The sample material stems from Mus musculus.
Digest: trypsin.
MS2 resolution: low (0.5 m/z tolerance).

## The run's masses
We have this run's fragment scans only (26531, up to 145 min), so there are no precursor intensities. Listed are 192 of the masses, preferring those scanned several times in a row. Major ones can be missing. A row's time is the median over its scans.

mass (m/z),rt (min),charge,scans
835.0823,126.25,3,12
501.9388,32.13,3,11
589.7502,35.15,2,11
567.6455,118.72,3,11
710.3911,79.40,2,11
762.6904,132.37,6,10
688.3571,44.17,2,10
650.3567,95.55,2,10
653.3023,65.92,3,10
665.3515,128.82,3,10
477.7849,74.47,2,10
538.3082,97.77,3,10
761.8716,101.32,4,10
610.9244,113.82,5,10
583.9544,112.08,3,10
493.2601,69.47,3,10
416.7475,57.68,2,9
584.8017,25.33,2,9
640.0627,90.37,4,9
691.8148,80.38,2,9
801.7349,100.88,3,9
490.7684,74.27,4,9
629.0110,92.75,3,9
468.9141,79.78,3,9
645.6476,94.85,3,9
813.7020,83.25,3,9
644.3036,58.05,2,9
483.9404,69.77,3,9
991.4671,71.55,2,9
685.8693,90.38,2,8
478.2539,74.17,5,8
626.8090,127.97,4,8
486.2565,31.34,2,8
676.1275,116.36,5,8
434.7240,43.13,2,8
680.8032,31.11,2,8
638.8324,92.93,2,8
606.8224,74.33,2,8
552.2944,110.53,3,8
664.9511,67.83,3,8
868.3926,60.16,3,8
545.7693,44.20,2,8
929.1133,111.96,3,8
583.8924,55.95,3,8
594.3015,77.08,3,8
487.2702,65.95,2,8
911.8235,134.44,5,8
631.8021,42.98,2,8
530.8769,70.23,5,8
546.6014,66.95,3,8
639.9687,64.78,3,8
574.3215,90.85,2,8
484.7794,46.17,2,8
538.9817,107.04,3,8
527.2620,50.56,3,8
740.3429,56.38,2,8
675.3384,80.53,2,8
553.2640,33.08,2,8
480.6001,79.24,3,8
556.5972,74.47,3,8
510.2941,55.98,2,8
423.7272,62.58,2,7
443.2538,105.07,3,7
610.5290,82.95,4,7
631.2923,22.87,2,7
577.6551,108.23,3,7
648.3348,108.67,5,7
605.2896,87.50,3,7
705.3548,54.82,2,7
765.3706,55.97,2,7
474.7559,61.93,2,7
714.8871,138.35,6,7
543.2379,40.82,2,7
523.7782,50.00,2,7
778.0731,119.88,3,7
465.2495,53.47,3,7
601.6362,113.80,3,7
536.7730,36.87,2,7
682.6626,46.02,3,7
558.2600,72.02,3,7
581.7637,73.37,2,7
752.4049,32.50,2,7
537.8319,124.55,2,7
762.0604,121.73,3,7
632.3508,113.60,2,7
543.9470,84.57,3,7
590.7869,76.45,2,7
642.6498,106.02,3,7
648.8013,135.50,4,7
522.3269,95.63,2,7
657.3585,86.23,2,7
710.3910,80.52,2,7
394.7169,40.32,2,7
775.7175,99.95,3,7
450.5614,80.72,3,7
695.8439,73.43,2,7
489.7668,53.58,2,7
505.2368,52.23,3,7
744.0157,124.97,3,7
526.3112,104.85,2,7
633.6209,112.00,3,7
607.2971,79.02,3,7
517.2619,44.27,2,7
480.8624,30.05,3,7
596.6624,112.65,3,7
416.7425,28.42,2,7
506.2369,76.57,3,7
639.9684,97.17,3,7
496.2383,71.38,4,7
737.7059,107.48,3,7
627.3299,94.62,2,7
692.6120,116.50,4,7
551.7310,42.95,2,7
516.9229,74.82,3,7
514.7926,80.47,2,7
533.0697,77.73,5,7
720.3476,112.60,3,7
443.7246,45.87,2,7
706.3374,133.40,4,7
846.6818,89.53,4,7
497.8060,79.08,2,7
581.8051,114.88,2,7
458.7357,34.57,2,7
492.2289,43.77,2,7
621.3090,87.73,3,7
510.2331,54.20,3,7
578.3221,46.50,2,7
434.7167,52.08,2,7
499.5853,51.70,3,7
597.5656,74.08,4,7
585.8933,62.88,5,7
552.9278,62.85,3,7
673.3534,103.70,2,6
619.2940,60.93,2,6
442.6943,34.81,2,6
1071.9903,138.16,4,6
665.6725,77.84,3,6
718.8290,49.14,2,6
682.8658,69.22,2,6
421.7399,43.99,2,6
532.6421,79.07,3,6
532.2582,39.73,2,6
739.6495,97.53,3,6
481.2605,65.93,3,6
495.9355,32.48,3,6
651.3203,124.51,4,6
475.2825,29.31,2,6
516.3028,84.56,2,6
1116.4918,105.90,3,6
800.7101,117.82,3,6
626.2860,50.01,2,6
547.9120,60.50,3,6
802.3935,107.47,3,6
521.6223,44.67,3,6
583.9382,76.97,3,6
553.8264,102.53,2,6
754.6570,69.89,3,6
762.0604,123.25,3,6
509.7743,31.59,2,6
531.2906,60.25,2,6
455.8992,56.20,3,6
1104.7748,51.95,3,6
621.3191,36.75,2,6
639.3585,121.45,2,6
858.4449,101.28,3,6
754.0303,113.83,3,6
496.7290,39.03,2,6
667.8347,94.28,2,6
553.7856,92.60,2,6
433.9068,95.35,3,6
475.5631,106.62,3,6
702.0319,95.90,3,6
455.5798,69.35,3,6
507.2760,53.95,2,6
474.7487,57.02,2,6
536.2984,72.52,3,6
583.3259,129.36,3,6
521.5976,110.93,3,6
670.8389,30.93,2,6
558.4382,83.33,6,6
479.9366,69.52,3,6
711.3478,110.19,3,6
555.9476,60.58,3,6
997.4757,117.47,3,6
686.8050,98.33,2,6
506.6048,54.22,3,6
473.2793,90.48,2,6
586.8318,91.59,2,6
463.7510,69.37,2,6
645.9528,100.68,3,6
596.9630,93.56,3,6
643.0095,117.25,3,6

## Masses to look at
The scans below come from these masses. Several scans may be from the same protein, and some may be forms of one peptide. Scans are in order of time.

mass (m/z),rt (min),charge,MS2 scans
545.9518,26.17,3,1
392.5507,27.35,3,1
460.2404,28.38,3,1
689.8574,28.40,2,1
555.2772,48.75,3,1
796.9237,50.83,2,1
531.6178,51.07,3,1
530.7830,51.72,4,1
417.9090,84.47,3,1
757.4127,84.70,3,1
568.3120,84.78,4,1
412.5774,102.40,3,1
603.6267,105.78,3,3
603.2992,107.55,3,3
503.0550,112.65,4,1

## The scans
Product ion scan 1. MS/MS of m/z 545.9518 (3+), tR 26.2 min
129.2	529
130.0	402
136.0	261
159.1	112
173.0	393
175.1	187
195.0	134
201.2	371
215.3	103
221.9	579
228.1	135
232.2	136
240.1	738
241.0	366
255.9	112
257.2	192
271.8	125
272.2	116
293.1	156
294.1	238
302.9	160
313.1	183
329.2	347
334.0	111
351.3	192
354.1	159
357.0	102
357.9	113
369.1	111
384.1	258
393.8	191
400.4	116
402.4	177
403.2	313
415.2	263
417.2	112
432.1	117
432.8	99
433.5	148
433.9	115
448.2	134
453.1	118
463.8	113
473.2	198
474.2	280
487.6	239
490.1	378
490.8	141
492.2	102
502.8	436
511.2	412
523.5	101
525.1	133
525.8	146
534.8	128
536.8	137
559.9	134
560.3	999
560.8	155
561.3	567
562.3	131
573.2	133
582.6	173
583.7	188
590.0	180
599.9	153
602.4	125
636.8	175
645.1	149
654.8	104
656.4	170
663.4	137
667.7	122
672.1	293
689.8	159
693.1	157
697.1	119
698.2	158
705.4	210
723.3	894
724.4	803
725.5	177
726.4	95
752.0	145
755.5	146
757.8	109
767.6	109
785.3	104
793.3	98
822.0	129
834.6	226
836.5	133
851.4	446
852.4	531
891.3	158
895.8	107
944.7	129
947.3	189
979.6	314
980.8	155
Matched peaks: 175.1 -> y(1), 232.2 -> y(2), 402.4 -> y(4), 473.2 -> y(5), 560.3 -> y(6), 723.3 -> y(7), 851.4 -> y(8), 979.6 -> y(9), 490.1 -> y(9)(2+), 590.0 -> y(11)(2+), 689.8 -> y(13)(2+), 329.2 -> b(3), 785.3 -> b(7), 313.1 -> y(3)-H2O, 240.1 -> b(2)-H2O, 511.2 -> b(5)-H2O, 136.0 -> Imm-Y
Call: EKAEAQKQYSAAVGR
Estimated confidence: confident
Source protein: Inter alpha-trypsin inhibitor, heavy chain 4 (Itih4, A6X935)

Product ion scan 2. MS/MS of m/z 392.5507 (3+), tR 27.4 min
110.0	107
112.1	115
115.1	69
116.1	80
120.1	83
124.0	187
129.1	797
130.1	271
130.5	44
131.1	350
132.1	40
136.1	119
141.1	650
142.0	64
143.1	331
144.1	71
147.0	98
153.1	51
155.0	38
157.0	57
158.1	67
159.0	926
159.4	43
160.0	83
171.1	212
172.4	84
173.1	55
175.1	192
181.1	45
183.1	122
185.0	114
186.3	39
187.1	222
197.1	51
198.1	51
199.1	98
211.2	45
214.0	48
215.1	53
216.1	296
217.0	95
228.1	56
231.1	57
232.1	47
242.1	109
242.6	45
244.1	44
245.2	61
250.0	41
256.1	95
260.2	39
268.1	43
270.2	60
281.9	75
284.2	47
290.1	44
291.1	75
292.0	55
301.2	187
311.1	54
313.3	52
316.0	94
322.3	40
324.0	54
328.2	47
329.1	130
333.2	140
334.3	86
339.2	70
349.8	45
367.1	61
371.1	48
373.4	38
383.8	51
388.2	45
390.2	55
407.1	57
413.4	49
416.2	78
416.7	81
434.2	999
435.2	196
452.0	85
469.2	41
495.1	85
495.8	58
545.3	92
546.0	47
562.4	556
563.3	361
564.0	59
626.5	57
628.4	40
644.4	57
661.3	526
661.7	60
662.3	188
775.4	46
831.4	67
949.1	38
Matched peaks: 175.1 -> y(1), 333.2 -> y(3), 434.2 -> y(4), 562.4 -> y(5), 661.3 -> y(6), 416.7 -> y(8)(2+), 452.0 -> y(9)(2+), 187.1 -> b(2), 545.3 -> y(5)-NH3, 256.1 -> b(3)-H2O, 159.0 -> a(2), 435.2 -> y(4)+i
Call: GESAGIVKTTGR
Estimated confidence: confident
Source protein: Inter alpha-trypsin inhibitor, heavy chain 4 (Itih4, A6X935)

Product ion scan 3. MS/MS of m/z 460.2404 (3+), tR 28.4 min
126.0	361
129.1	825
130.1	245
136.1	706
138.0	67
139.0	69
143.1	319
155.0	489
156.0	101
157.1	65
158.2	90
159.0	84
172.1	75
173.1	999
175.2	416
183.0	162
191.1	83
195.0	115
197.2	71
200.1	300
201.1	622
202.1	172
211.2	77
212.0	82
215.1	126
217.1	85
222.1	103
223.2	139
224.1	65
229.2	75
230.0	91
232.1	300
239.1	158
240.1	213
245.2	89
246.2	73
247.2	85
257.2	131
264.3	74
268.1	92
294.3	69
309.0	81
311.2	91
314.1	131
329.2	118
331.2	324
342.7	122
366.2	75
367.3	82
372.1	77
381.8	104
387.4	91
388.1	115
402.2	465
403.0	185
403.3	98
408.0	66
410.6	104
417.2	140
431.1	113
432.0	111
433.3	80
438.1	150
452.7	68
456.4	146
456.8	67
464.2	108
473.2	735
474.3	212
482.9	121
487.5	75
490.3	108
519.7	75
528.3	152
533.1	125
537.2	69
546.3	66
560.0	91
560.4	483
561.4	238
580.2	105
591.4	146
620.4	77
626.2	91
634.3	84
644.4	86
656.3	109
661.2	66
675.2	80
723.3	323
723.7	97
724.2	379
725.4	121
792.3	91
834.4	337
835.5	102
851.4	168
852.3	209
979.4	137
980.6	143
Relative to scan 1, this peptide measures about 257.13 Da lighter. Recurring here: scan 1's y(2), y(4), y(5), y(6), y(7), y(8), y(9) and y(9)(2+). Shifted by that mass: scan 1's b(7) to 528.3 (b(5) here).
Matched peaks: 175.2 -> y(1), 232.1 -> y(2), 331.2 -> y(3), 402.2 -> y(4), 473.2 -> y(5), 560.4 -> y(6), 723.3 -> y(7), 851.4 -> y(8), 979.4 -> y(9), 490.3 -> y(9)(2+), 201.1 -> b(2), 528.3 -> b(5), 656.3 -> b(6), 215.1 -> y(2)-NH3, 183.0 -> b(2)-H2O, 173.1 -> a(2), 136.1 -> Imm-Y, 474.3 -> y(5)+i, 561.4 -> y(6)+i
Call: AEAQKQYSAAVGR
Estimated confidence: confident
Source protein: Inter alpha-trypsin inhibitor, heavy chain 4 (Itih4, A6X935)

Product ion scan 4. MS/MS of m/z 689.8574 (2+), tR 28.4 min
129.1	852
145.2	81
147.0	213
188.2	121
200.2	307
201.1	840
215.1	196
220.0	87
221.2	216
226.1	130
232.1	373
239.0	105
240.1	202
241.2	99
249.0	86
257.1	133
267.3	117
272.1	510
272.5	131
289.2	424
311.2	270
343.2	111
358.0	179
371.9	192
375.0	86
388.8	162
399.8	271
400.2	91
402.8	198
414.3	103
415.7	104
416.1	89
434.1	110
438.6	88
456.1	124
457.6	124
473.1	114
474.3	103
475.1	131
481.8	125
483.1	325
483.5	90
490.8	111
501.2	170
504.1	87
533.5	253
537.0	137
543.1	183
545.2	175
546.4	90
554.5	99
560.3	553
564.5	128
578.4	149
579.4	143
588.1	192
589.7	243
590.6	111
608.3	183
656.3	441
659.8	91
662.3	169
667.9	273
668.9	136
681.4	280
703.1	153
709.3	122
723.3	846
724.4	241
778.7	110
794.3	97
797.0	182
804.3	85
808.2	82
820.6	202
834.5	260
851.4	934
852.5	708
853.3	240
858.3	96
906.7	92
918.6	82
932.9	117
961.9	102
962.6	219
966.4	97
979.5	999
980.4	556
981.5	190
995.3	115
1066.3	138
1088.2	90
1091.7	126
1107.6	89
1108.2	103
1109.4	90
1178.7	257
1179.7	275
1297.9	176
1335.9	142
Same neutral mass as scan 3, in a different charge state and at about the same time. The peaks in common include that scan's b(2), b(6), y(2), y(6), y(7), y(8) and y(9).
Matched peaks: 232.1 -> y(2), 560.3 -> y(6), 723.3 -> y(7), 851.4 -> y(8), 979.5 -> y(9), 1107.6 -> y(10), 554.5 -> y(10)(2+), 1178.7 -> y(11), 201.1 -> b(2), 272.1 -> b(3), 400.2 -> b(4), 656.3 -> b(6), 215.1 -> y(2)-NH3, 834.5 -> y(8)-NH3, 724.4 -> y(7)+i, 980.4 -> y(9)+i
Call: AEAQKQYSAAVGR
Estimated confidence: confident
Source protein: Inter alpha-trypsin inhibitor, heavy chain 4 (Itih4, A6X935)

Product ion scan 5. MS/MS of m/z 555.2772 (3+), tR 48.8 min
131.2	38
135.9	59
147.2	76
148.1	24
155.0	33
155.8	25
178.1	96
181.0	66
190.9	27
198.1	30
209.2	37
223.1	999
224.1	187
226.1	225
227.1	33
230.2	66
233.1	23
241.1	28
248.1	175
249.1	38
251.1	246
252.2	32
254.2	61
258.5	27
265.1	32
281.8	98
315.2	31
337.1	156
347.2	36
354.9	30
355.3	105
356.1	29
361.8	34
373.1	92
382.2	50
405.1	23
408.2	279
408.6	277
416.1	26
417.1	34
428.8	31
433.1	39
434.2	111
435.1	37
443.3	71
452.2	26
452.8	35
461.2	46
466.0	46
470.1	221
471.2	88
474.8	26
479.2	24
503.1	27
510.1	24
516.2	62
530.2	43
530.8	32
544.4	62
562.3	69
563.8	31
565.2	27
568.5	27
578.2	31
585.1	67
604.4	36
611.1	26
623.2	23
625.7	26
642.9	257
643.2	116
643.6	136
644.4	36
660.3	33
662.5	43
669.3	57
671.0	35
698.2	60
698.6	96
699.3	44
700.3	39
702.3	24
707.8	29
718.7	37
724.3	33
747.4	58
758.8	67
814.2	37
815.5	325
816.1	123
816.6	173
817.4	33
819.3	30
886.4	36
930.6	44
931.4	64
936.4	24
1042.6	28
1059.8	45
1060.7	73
Matched peaks: 147.2 -> y(1), 248.1 -> y(2), 347.2 -> y(3), 434.2 -> y(4), 562.3 -> y(5), 281.8 -> y(5)(2+), 815.5 -> y(8), 408.2 -> y(8)(2+), 930.6 -> y(9), 642.9 -> y(12)(2+), 251.1 -> b(2), 698.6 -> y(13)-H2O(2+), 223.1 -> a(2), 435.1 -> y(4)+i
Call: SYEPQEDPGVKSVTK
Estimated confidence: confident
Source protein: Transaldolase (Taldo1, Q93092)

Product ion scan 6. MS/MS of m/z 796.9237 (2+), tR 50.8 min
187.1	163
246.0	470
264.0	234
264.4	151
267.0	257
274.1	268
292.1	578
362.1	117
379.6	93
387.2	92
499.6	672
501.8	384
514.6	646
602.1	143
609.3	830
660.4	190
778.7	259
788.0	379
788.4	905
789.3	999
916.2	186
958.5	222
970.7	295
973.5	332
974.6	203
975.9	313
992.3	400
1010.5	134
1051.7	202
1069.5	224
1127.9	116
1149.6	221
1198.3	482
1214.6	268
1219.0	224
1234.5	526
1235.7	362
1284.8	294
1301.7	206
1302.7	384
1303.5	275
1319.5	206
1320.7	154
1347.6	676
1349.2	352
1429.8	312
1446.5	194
Matched peaks: 246.0 -> y(2), 973.5 -> y(10), 1214.6 -> y(13), 1301.7 -> y(14), 292.1 -> b(2), 1234.5 -> b(13), 1347.6 -> b(14), 274.1 -> b(2)-H2O, 362.1 -> b(3)-NH3, 602.1 -> b(6)-H2O, 660.4 -> b(7)-NH3, 264.0 -> a(2), 1149.6 -> a(12), 788.0 -> precursor-H2O(2+), 974.6 -> y(10)+i
Call: QYSAAVGRGESAGIVK
Estimated confidence: fairly confident
Source protein: Inter alpha-trypsin inhibitor, heavy chain 4 (Itih4, A6X935)

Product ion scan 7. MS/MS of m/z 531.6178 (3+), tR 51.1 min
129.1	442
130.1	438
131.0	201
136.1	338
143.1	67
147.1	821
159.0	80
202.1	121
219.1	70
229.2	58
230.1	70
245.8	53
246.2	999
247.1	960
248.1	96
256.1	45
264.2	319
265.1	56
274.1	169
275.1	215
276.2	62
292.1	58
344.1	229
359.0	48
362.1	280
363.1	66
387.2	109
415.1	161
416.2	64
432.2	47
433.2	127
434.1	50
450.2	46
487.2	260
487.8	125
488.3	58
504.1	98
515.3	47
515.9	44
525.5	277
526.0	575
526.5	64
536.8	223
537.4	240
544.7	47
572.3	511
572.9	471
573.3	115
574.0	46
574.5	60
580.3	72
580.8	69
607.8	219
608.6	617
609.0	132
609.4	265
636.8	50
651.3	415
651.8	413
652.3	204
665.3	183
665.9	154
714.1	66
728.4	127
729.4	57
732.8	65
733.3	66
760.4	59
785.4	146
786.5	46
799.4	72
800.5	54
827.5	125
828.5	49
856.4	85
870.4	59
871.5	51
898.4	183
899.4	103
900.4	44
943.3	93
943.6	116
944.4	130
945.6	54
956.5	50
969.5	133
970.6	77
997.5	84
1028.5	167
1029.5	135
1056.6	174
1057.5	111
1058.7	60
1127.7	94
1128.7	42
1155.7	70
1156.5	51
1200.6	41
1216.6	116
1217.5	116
Matched peaks: 147.1 -> y(1), 246.2 -> y(2), 760.4 -> y(8), 536.8 -> y(11)(2+), 572.3 -> y(12)(2+), 607.8 -> y(13)(2+), 651.3 -> y(14)(2+), 292.1 -> b(2), 450.2 -> b(4), 129.1 -> y(1)-H2O, 229.2 -> y(2)-NH3, 274.1 -> b(2)-H2O, 275.1 -> b(2)-NH3, 362.1 -> b(3)-NH3, 432.2 -> b(4)-H2O, 433.2 -> b(4)-NH3, 504.1 -> b(5)-NH3, 1216.6 -> b(13)-H2O, 665.3 -> b(14)-H2O(2+), 264.2 -> a(2), 487.2 -> y(5) or y(10)(2+), 526.0 -> precursor-H2O(3+), 136.1 -> Imm-Y, 363.1 -> b(3)-NH3+i, 434.1 -> b(4)-NH3+i
Call: QYSAAVGRGESAGIVK
Estimated confidence: confident
Source protein: Inter alpha-trypsin inhibitor, heavy chain 4 (Itih4, A6X935)

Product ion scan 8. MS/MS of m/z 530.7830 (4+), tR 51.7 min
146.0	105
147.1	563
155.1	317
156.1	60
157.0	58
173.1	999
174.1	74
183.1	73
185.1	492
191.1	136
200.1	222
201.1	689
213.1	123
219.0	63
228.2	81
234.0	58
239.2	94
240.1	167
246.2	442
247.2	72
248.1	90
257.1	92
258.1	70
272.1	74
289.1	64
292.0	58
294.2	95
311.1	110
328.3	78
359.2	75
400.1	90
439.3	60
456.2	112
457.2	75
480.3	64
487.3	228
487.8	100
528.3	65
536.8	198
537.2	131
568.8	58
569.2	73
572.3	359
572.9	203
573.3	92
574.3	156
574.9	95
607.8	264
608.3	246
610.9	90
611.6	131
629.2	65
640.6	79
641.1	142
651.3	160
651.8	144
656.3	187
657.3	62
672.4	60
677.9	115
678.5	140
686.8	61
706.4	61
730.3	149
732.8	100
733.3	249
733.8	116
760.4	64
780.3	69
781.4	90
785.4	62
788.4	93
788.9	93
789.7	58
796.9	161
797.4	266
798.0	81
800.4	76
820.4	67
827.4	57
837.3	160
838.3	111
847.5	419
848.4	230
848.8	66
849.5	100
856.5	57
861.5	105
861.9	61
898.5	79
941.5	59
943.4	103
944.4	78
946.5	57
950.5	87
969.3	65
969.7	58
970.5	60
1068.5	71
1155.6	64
Relative to scan 7, the neutral mass is about 527.27 Da heavier. Shared peaks include scan 7's y(1), y(2), y(8), y(11)(2+), y(12)(2+), y(13)(2+) and y(14)(2+).
Matched peaks: 147.1 -> y(1), 246.2 -> y(2), 359.2 -> y(3), 487.3 -> y(5), 574.3 -> y(6), 760.4 -> y(8), 536.8 -> y(11)(2+), 572.3 -> y(12)(2+), 607.8 -> y(13)(2+), 651.3 -> y(14)(2+), 732.8 -> y(15)(2+), 797.4 -> y(16)(2+), 201.1 -> b(2), 272.1 -> b(3), 400.1 -> b(4), 528.3 -> b(5), 656.3 -> b(6), 228.2 -> y(2)-H2O, 898.5 -> y(9)-H2O, 183.1 -> b(2)-H2O, 173.1 -> a(2), 657.3 -> b(6)+i
Call: AEAQKQYSAAVGRGESAGIVK
Estimated confidence: confident
Source protein: Inter alpha-trypsin inhibitor, heavy chain 4 (Itih4, A6X935)

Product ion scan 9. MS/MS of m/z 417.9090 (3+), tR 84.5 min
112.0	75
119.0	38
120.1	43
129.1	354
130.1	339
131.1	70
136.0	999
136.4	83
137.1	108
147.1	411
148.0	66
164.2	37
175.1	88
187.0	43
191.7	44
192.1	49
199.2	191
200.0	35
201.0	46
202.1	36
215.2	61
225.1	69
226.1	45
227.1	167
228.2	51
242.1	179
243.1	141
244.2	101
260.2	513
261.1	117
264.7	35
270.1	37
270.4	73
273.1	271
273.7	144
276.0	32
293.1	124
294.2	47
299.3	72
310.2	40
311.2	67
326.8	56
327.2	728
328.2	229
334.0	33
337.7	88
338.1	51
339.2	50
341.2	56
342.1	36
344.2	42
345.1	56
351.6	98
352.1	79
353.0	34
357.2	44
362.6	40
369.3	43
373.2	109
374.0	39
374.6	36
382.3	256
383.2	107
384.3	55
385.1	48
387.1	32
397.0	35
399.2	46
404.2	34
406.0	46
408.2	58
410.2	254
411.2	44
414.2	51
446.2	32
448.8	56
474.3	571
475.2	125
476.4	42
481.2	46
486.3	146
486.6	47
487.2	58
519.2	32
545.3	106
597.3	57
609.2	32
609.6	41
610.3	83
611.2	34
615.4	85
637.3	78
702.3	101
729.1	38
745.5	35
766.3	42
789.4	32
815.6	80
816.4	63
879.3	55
Matched peaks: 147.1 -> y(1), 260.2 -> y(2), 373.2 -> y(3), 486.3 -> y(4), 615.4 -> y(5), 270.1 -> b(2), 327.2 -> b(3), 474.3 -> b(4), 637.3 -> b(5), 766.3 -> b(6), 129.1 -> a(1) or y(1)-H2O, 242.1 -> a(2) or y(2)-H2O, 136.0 -> Imm-Y, 374.0 -> y(3)+i, 475.2 -> b(4)+i
Call: RLGM[Oxidation]YELLLK
Estimated confidence: confident
Source protein: Inter alpha-trypsin inhibitor, heavy chain 4 (Itih4, A6X935)

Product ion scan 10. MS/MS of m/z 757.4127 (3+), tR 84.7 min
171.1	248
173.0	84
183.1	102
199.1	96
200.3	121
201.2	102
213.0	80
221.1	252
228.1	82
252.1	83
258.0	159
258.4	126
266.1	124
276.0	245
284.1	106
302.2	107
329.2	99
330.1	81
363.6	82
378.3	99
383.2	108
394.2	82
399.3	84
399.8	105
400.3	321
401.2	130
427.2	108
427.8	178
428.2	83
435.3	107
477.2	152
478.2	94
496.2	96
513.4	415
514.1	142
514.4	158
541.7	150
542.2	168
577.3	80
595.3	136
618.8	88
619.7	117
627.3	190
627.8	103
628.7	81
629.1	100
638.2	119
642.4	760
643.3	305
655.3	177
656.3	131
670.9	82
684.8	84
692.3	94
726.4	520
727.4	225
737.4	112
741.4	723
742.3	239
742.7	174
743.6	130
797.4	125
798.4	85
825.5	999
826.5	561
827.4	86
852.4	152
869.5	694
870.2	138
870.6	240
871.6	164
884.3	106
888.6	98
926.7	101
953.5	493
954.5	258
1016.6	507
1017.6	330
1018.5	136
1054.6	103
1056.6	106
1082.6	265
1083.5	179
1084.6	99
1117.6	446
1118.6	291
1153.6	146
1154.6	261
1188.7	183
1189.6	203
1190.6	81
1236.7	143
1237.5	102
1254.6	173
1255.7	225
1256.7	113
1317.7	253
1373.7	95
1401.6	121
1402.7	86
Matched peaks: 400.3 -> y(3), 513.4 -> y(4), 642.4 -> y(5), 741.4 -> y(6), 869.5 -> y(7), 435.3 -> y(7)(2+), 1016.6 -> y(8), 1117.6 -> y(9), 1188.7 -> y(10), 1317.7 -> y(11), 199.1 -> b(2), 655.3 -> b(6), 726.4 -> b(7), 825.5 -> b(8), 953.5 -> b(9), 1082.6 -> b(10), 541.7 -> b(10)(2+), 1153.6 -> b(11), 577.3 -> b(11)(2+), 1254.6 -> b(12), 627.8 -> b(12)(2+), 1401.6 -> b(13), 383.2 -> y(3)-NH3, 1236.7 -> b(12)-H2O, 171.1 -> a(2), 643.3 -> y(5)+i, 727.4 -> b(7)+i, 742.3 -> y(6)+i, 826.5 -> b(8)+i, 954.5 -> b(9)+i, 1017.6 -> y(8)+i, 1083.5 -> b(10)+i, 1118.6 -> y(9)+i, 1237.5 -> b(12)-H2O+i, 1402.7 -> b(13)+i
Call: VVNRADAVQEATFQVELPRK
Estimated confidence: confident
Source protein: Inter alpha-trypsin inhibitor, heavy chain 4 (Itih4, A6X935)

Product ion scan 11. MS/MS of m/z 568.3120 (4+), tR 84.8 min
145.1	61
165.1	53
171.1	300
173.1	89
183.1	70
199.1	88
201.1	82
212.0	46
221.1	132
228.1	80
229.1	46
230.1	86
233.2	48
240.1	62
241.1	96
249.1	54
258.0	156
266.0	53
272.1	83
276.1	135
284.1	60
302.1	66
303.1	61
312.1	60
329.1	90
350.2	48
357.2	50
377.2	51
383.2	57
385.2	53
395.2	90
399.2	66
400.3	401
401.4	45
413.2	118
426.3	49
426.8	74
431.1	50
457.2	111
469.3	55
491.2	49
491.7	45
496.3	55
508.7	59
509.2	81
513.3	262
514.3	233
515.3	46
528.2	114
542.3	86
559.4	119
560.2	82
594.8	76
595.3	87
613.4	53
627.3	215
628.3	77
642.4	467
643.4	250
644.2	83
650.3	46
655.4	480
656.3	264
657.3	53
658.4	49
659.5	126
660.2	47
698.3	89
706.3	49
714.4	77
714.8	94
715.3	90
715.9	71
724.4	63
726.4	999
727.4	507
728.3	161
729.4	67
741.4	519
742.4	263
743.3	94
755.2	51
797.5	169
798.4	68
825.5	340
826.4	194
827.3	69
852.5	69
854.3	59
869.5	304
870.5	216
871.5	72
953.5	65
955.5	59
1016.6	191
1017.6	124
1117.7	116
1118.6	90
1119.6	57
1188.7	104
Same neutral mass as scan 10, in a different charge state and at about the same time. The peaks in common include scan 10's y(3), y(4), y(5), y(6), y(7), y(8), y(9) and y(10).
Matched peaks: 400.3 -> y(3), 513.3 -> y(4), 642.4 -> y(5), 741.4 -> y(6), 869.5 -> y(7), 1016.6 -> y(8), 1117.7 -> y(9), 559.4 -> y(9)(2+), 1188.7 -> y(10), 594.8 -> y(10)(2+), 659.5 -> y(11)(2+), 199.1 -> b(2), 469.3 -> b(4), 655.4 -> b(6), 726.4 -> b(7), 825.5 -> b(8), 413.2 -> b(8)(2+), 953.5 -> b(9), 542.3 -> b(10)(2+), 383.2 -> y(3)-NH3, 496.3 -> y(4)-NH3, 852.5 -> y(7)-NH3, 171.1 -> a(2), 627.3 -> a(6), 698.3 -> a(7), 797.5 -> a(8), 401.4 -> y(3)+i, 643.4 -> y(5)+i, 656.3 -> b(6)+i, 727.4 -> b(7)+i, 742.4 -> y(6)+i, 826.4 -> b(8)+i, 870.5 -> y(7)+i, 1017.6 -> y(8)+i, 1118.6 -> y(9)+i
Call: VVNRADAVQEATFQVELPRK
Estimated confidence: confident
Source protein: Inter alpha-trypsin inhibitor, heavy chain 4 (Itih4, A6X935)

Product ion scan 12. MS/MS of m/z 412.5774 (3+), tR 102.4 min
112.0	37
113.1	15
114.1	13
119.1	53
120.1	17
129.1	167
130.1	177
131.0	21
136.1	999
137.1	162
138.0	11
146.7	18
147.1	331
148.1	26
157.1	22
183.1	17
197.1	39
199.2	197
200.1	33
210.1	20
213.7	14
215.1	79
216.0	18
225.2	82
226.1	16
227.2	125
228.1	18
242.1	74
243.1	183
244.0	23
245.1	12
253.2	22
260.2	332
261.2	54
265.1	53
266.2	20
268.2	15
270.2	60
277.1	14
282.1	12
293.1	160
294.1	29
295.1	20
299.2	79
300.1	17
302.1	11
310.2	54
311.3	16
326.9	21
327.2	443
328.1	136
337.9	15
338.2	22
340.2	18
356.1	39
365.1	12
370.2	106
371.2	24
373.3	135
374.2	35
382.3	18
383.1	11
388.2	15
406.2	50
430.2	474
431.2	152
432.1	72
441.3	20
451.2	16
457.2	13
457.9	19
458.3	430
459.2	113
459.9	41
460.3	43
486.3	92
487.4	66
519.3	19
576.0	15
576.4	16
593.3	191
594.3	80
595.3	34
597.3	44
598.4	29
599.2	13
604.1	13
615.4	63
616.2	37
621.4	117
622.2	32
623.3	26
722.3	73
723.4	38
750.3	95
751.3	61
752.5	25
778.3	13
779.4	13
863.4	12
Compared with scan 9, the neutral mass is about 15.99 Da lighter. Recurring here: that scan's b(2), b(3), y(1), y(2), y(3), y(4) and y(5). Shifted by that mass: scan 9's b(4) to 458.3, b(5) to 621.4, b(6) to 750.3.
Matched peaks: 147.1 -> y(1), 260.2 -> y(2), 373.3 -> y(3), 486.3 -> y(4), 615.4 -> y(5), 270.2 -> b(2), 327.2 -> b(3), 458.3 -> b(4), 621.4 -> b(5), 750.3 -> b(6), 130.1 -> y(1)-NH3, 243.1 -> y(2)-NH3, 597.3 -> y(5)-H2O, 253.2 -> b(2)-NH3, 310.2 -> b(3)-NH3, 430.2 -> a(4), 593.3 -> a(5), 129.1 -> a(1) or y(1)-H2O, 136.1 -> Imm-Y, 374.2 -> y(3)+i, 459.2 -> b(4)+i, 622.2 -> b(5)+i
Call: RLGMYELLLK
Estimated confidence: confident
Source protein: Inter alpha-trypsin inhibitor, heavy chain 4 (Itih4, A6X935)

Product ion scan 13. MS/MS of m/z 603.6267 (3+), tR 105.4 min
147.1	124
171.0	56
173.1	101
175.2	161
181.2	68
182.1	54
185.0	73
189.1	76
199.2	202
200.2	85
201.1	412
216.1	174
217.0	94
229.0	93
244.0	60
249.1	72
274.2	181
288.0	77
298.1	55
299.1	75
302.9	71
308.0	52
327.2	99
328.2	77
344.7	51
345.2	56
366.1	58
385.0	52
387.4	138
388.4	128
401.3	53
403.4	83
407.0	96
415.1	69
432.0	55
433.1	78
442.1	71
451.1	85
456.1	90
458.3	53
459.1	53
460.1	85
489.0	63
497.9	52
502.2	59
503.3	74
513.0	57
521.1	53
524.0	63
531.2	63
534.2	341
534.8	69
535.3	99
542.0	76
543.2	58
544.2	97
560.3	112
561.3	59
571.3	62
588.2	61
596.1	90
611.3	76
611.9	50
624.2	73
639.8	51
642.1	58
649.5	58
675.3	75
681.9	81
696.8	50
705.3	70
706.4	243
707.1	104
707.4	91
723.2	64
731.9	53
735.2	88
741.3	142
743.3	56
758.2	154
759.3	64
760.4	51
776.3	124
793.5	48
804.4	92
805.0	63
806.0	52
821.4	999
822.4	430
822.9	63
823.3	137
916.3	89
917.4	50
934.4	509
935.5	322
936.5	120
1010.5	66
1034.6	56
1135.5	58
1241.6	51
Matched peaks: 175.2 -> y(1), 274.2 -> y(2), 387.4 -> y(3), 534.2 -> y(4), 649.5 -> y(5), 706.4 -> y(6), 821.4 -> y(7), 934.4 -> y(8), 216.1 -> b(2), 560.3 -> b(5), 675.3 -> b(6), 776.3 -> b(7), 804.4 -> y(7)-NH3, 758.2 -> b(7)-H2O, 822.4 -> y(7)+i, 935.5 -> y(8)+i
Call: SQSEQDTVLN[Deamidated]GDFIVR
Estimated confidence: fairly confident
Source protein: Inter alpha-trypsin inhibitor, heavy chain 4 (Itih4, A6X935)

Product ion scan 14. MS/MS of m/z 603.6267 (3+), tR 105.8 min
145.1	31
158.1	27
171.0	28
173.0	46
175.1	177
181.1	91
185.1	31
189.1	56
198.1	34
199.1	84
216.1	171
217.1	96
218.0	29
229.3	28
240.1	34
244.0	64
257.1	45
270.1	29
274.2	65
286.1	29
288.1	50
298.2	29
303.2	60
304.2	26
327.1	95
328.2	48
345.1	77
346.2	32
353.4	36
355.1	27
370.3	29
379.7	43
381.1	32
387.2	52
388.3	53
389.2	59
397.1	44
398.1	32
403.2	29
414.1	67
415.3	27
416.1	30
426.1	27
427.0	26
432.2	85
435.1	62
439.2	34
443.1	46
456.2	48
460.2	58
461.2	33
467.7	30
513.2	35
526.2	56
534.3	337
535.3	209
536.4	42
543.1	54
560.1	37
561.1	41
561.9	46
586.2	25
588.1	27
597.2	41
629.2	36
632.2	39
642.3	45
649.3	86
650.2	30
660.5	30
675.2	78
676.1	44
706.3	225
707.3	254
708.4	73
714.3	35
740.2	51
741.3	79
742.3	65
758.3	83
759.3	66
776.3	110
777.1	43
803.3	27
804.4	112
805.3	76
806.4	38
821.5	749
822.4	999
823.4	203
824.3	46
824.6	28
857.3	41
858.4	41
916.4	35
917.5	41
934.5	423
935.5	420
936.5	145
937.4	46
The same precursor as scan 13 and at about the same time. The peaks in common include that scan's y(1), y(2), y(3), y(4), y(5), y(6), y(7) and y(8).
Matched peaks: 175.1 -> y(1), 274.2 -> y(2), 387.2 -> y(3), 534.3 -> y(4), 649.3 -> y(5), 706.3 -> y(6), 821.5 -> y(7), 934.5 -> y(8), 216.1 -> b(2), 303.2 -> b(3), 432.2 -> b(4), 675.2 -> b(6), 776.3 -> b(7), 804.4 -> y(7)-NH3, 198.1 -> b(2)-H2O, 199.1 -> b(2)-NH3, 758.3 -> b(7)-H2O, 650.2 -> y(5)+i, 676.1 -> b(6)+i, 777.1 -> b(7)+i
Call: SQSEQDTVLN[Deamidated]GDFIVR
Estimated confidence: fairly confident
Source protein: Inter alpha-trypsin inhibitor, heavy chain 4 (Itih4, A6X935)

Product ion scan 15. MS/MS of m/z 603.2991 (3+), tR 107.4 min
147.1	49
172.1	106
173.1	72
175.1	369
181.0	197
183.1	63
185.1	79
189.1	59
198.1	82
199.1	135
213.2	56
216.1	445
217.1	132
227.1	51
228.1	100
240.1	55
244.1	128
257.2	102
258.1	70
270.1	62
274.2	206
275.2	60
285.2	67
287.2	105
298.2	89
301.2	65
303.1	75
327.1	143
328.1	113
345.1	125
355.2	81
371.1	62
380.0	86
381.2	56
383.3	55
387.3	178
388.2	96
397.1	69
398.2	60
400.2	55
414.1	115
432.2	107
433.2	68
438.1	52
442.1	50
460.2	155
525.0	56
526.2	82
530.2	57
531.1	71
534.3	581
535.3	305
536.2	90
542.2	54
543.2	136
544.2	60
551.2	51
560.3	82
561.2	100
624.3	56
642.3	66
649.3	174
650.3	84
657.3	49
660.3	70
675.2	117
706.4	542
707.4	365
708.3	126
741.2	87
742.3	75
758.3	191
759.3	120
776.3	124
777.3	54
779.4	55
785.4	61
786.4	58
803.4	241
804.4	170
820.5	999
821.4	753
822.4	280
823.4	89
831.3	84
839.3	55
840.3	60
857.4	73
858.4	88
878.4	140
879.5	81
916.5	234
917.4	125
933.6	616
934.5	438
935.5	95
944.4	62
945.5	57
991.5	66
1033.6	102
Relative to scan 13, the neutral mass is about 0.98 Da lighter. Shared peaks include that scan's b(6), b(7), y(1), y(2), y(3), y(4), y(5) and y(6).
Matched peaks: 175.1 -> y(1), 274.2 -> y(2), 387.3 -> y(3), 534.3 -> y(4), 649.3 -> y(5), 706.4 -> y(6), 820.5 -> y(7), 933.6 -> y(8), 216.1 -> b(2), 303.1 -> b(3), 432.2 -> b(4), 560.3 -> b(5), 675.2 -> b(6), 776.3 -> b(7), 257.2 -> y(2)-NH3, 803.4 -> y(7)-NH3, 916.5 -> y(8)-NH3, 198.1 -> b(2)-H2O, 285.2 -> b(3)-H2O, 657.3 -> b(6)-H2O, 758.3 -> b(7)-H2O, 857.4 -> b(8)-H2O, 650.3 -> y(5)+i, 777.3 -> b(7)+i, 917.4 -> y(8)-NH3+i, 934.5 -> y(8)+i
Call: SQSEQDTVLNGDFIVR
Estimated confidence: confident
Source protein: Inter alpha-trypsin inhibitor, heavy chain 4 (Itih4, A6X935)

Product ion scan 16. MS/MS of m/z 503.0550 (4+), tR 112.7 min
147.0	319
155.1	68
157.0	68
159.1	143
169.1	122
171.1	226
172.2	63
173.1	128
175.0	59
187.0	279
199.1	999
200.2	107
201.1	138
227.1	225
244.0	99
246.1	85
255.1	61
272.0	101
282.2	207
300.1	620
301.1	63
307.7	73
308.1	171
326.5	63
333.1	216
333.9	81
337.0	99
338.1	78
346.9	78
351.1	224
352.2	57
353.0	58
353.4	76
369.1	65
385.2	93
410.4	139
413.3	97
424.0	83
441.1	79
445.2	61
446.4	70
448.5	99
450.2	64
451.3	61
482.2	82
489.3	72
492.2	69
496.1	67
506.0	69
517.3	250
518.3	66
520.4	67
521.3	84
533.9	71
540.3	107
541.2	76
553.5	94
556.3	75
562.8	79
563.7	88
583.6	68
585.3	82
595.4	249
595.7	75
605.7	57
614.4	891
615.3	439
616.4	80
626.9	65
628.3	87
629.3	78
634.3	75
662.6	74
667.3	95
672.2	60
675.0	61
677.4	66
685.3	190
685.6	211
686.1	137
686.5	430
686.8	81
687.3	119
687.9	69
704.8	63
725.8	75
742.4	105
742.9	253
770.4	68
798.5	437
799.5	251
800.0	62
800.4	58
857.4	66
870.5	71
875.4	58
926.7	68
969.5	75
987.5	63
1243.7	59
Matched peaks: 147.0 -> y(1), 246.1 -> y(2), 333.1 -> y(3), 446.4 -> y(4), 517.3 -> y(5), 614.4 -> y(6), 685.3 -> y(7), 798.5 -> y(8), 926.7 -> y(9), 742.9 -> y(14)(2+), 595.4 -> y(17)(3+), 227.1 -> b(2), 413.3 -> b(4), 667.3 -> y(7)-H2O, 199.1 -> a(2), 385.2 -> a(4), 518.3 -> y(5)+i, 615.3 -> y(6)+i, 799.5 -> y(8)+i
Call: LLGELLKDNSKLAPALSVK
Estimated confidence: confident
Source protein: Transaldolase (Taldo1, Q93092)

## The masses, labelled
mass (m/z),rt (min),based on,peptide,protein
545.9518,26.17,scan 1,EKAEAQKQYSAAVGR,Itih4
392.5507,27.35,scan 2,GESAGIVKTTGR,Itih4
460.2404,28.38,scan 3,AEAQKQYSAAVGR,Itih4
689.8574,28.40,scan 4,AEAQKQYSAAVGR,Itih4
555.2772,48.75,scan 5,SYEPQEDPGVKSVTK,Taldo1
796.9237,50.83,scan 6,QYSAAVGRGESAGIVK,Itih4
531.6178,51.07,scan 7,QYSAAVGRGESAGIVK,Itih4
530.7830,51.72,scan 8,AEAQKQYSAAVGRGESAGIVK,Itih4
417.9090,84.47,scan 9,RLGM[Oxidation]YELLLK,Itih4
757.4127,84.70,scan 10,VVNRADAVQEATFQVELPRK,Itih4
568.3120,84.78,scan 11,VVNRADAVQEATFQVELPRK,Itih4
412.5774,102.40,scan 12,RLGMYELLLK,Itih4
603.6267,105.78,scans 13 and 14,SQSEQDTVLN[Deamidated]GDFIVR,Itih4
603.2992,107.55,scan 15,SQSEQDTVLNGDFIVR,Itih4
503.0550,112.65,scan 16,LLGELLKDNSKLAPALSVK,Taldo1

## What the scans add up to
- Scans 1, 2, 3, 4, 6, 7, 8, 9, 10, 11, 12, 13, 14 and 15: 8 peptides of Inter alpha-trypsin inhibitor, heavy chain 4 (Itih4, A6X935). These scans cover residues 57-76, 97-123, 153-162 and 225-240 of its 942 residues.
- Scans 5 and 16: 2 peptides of Transaldolase (Taldo1, Q93092). These scans cover residues 205-219 and 259-277 of its 337 residues.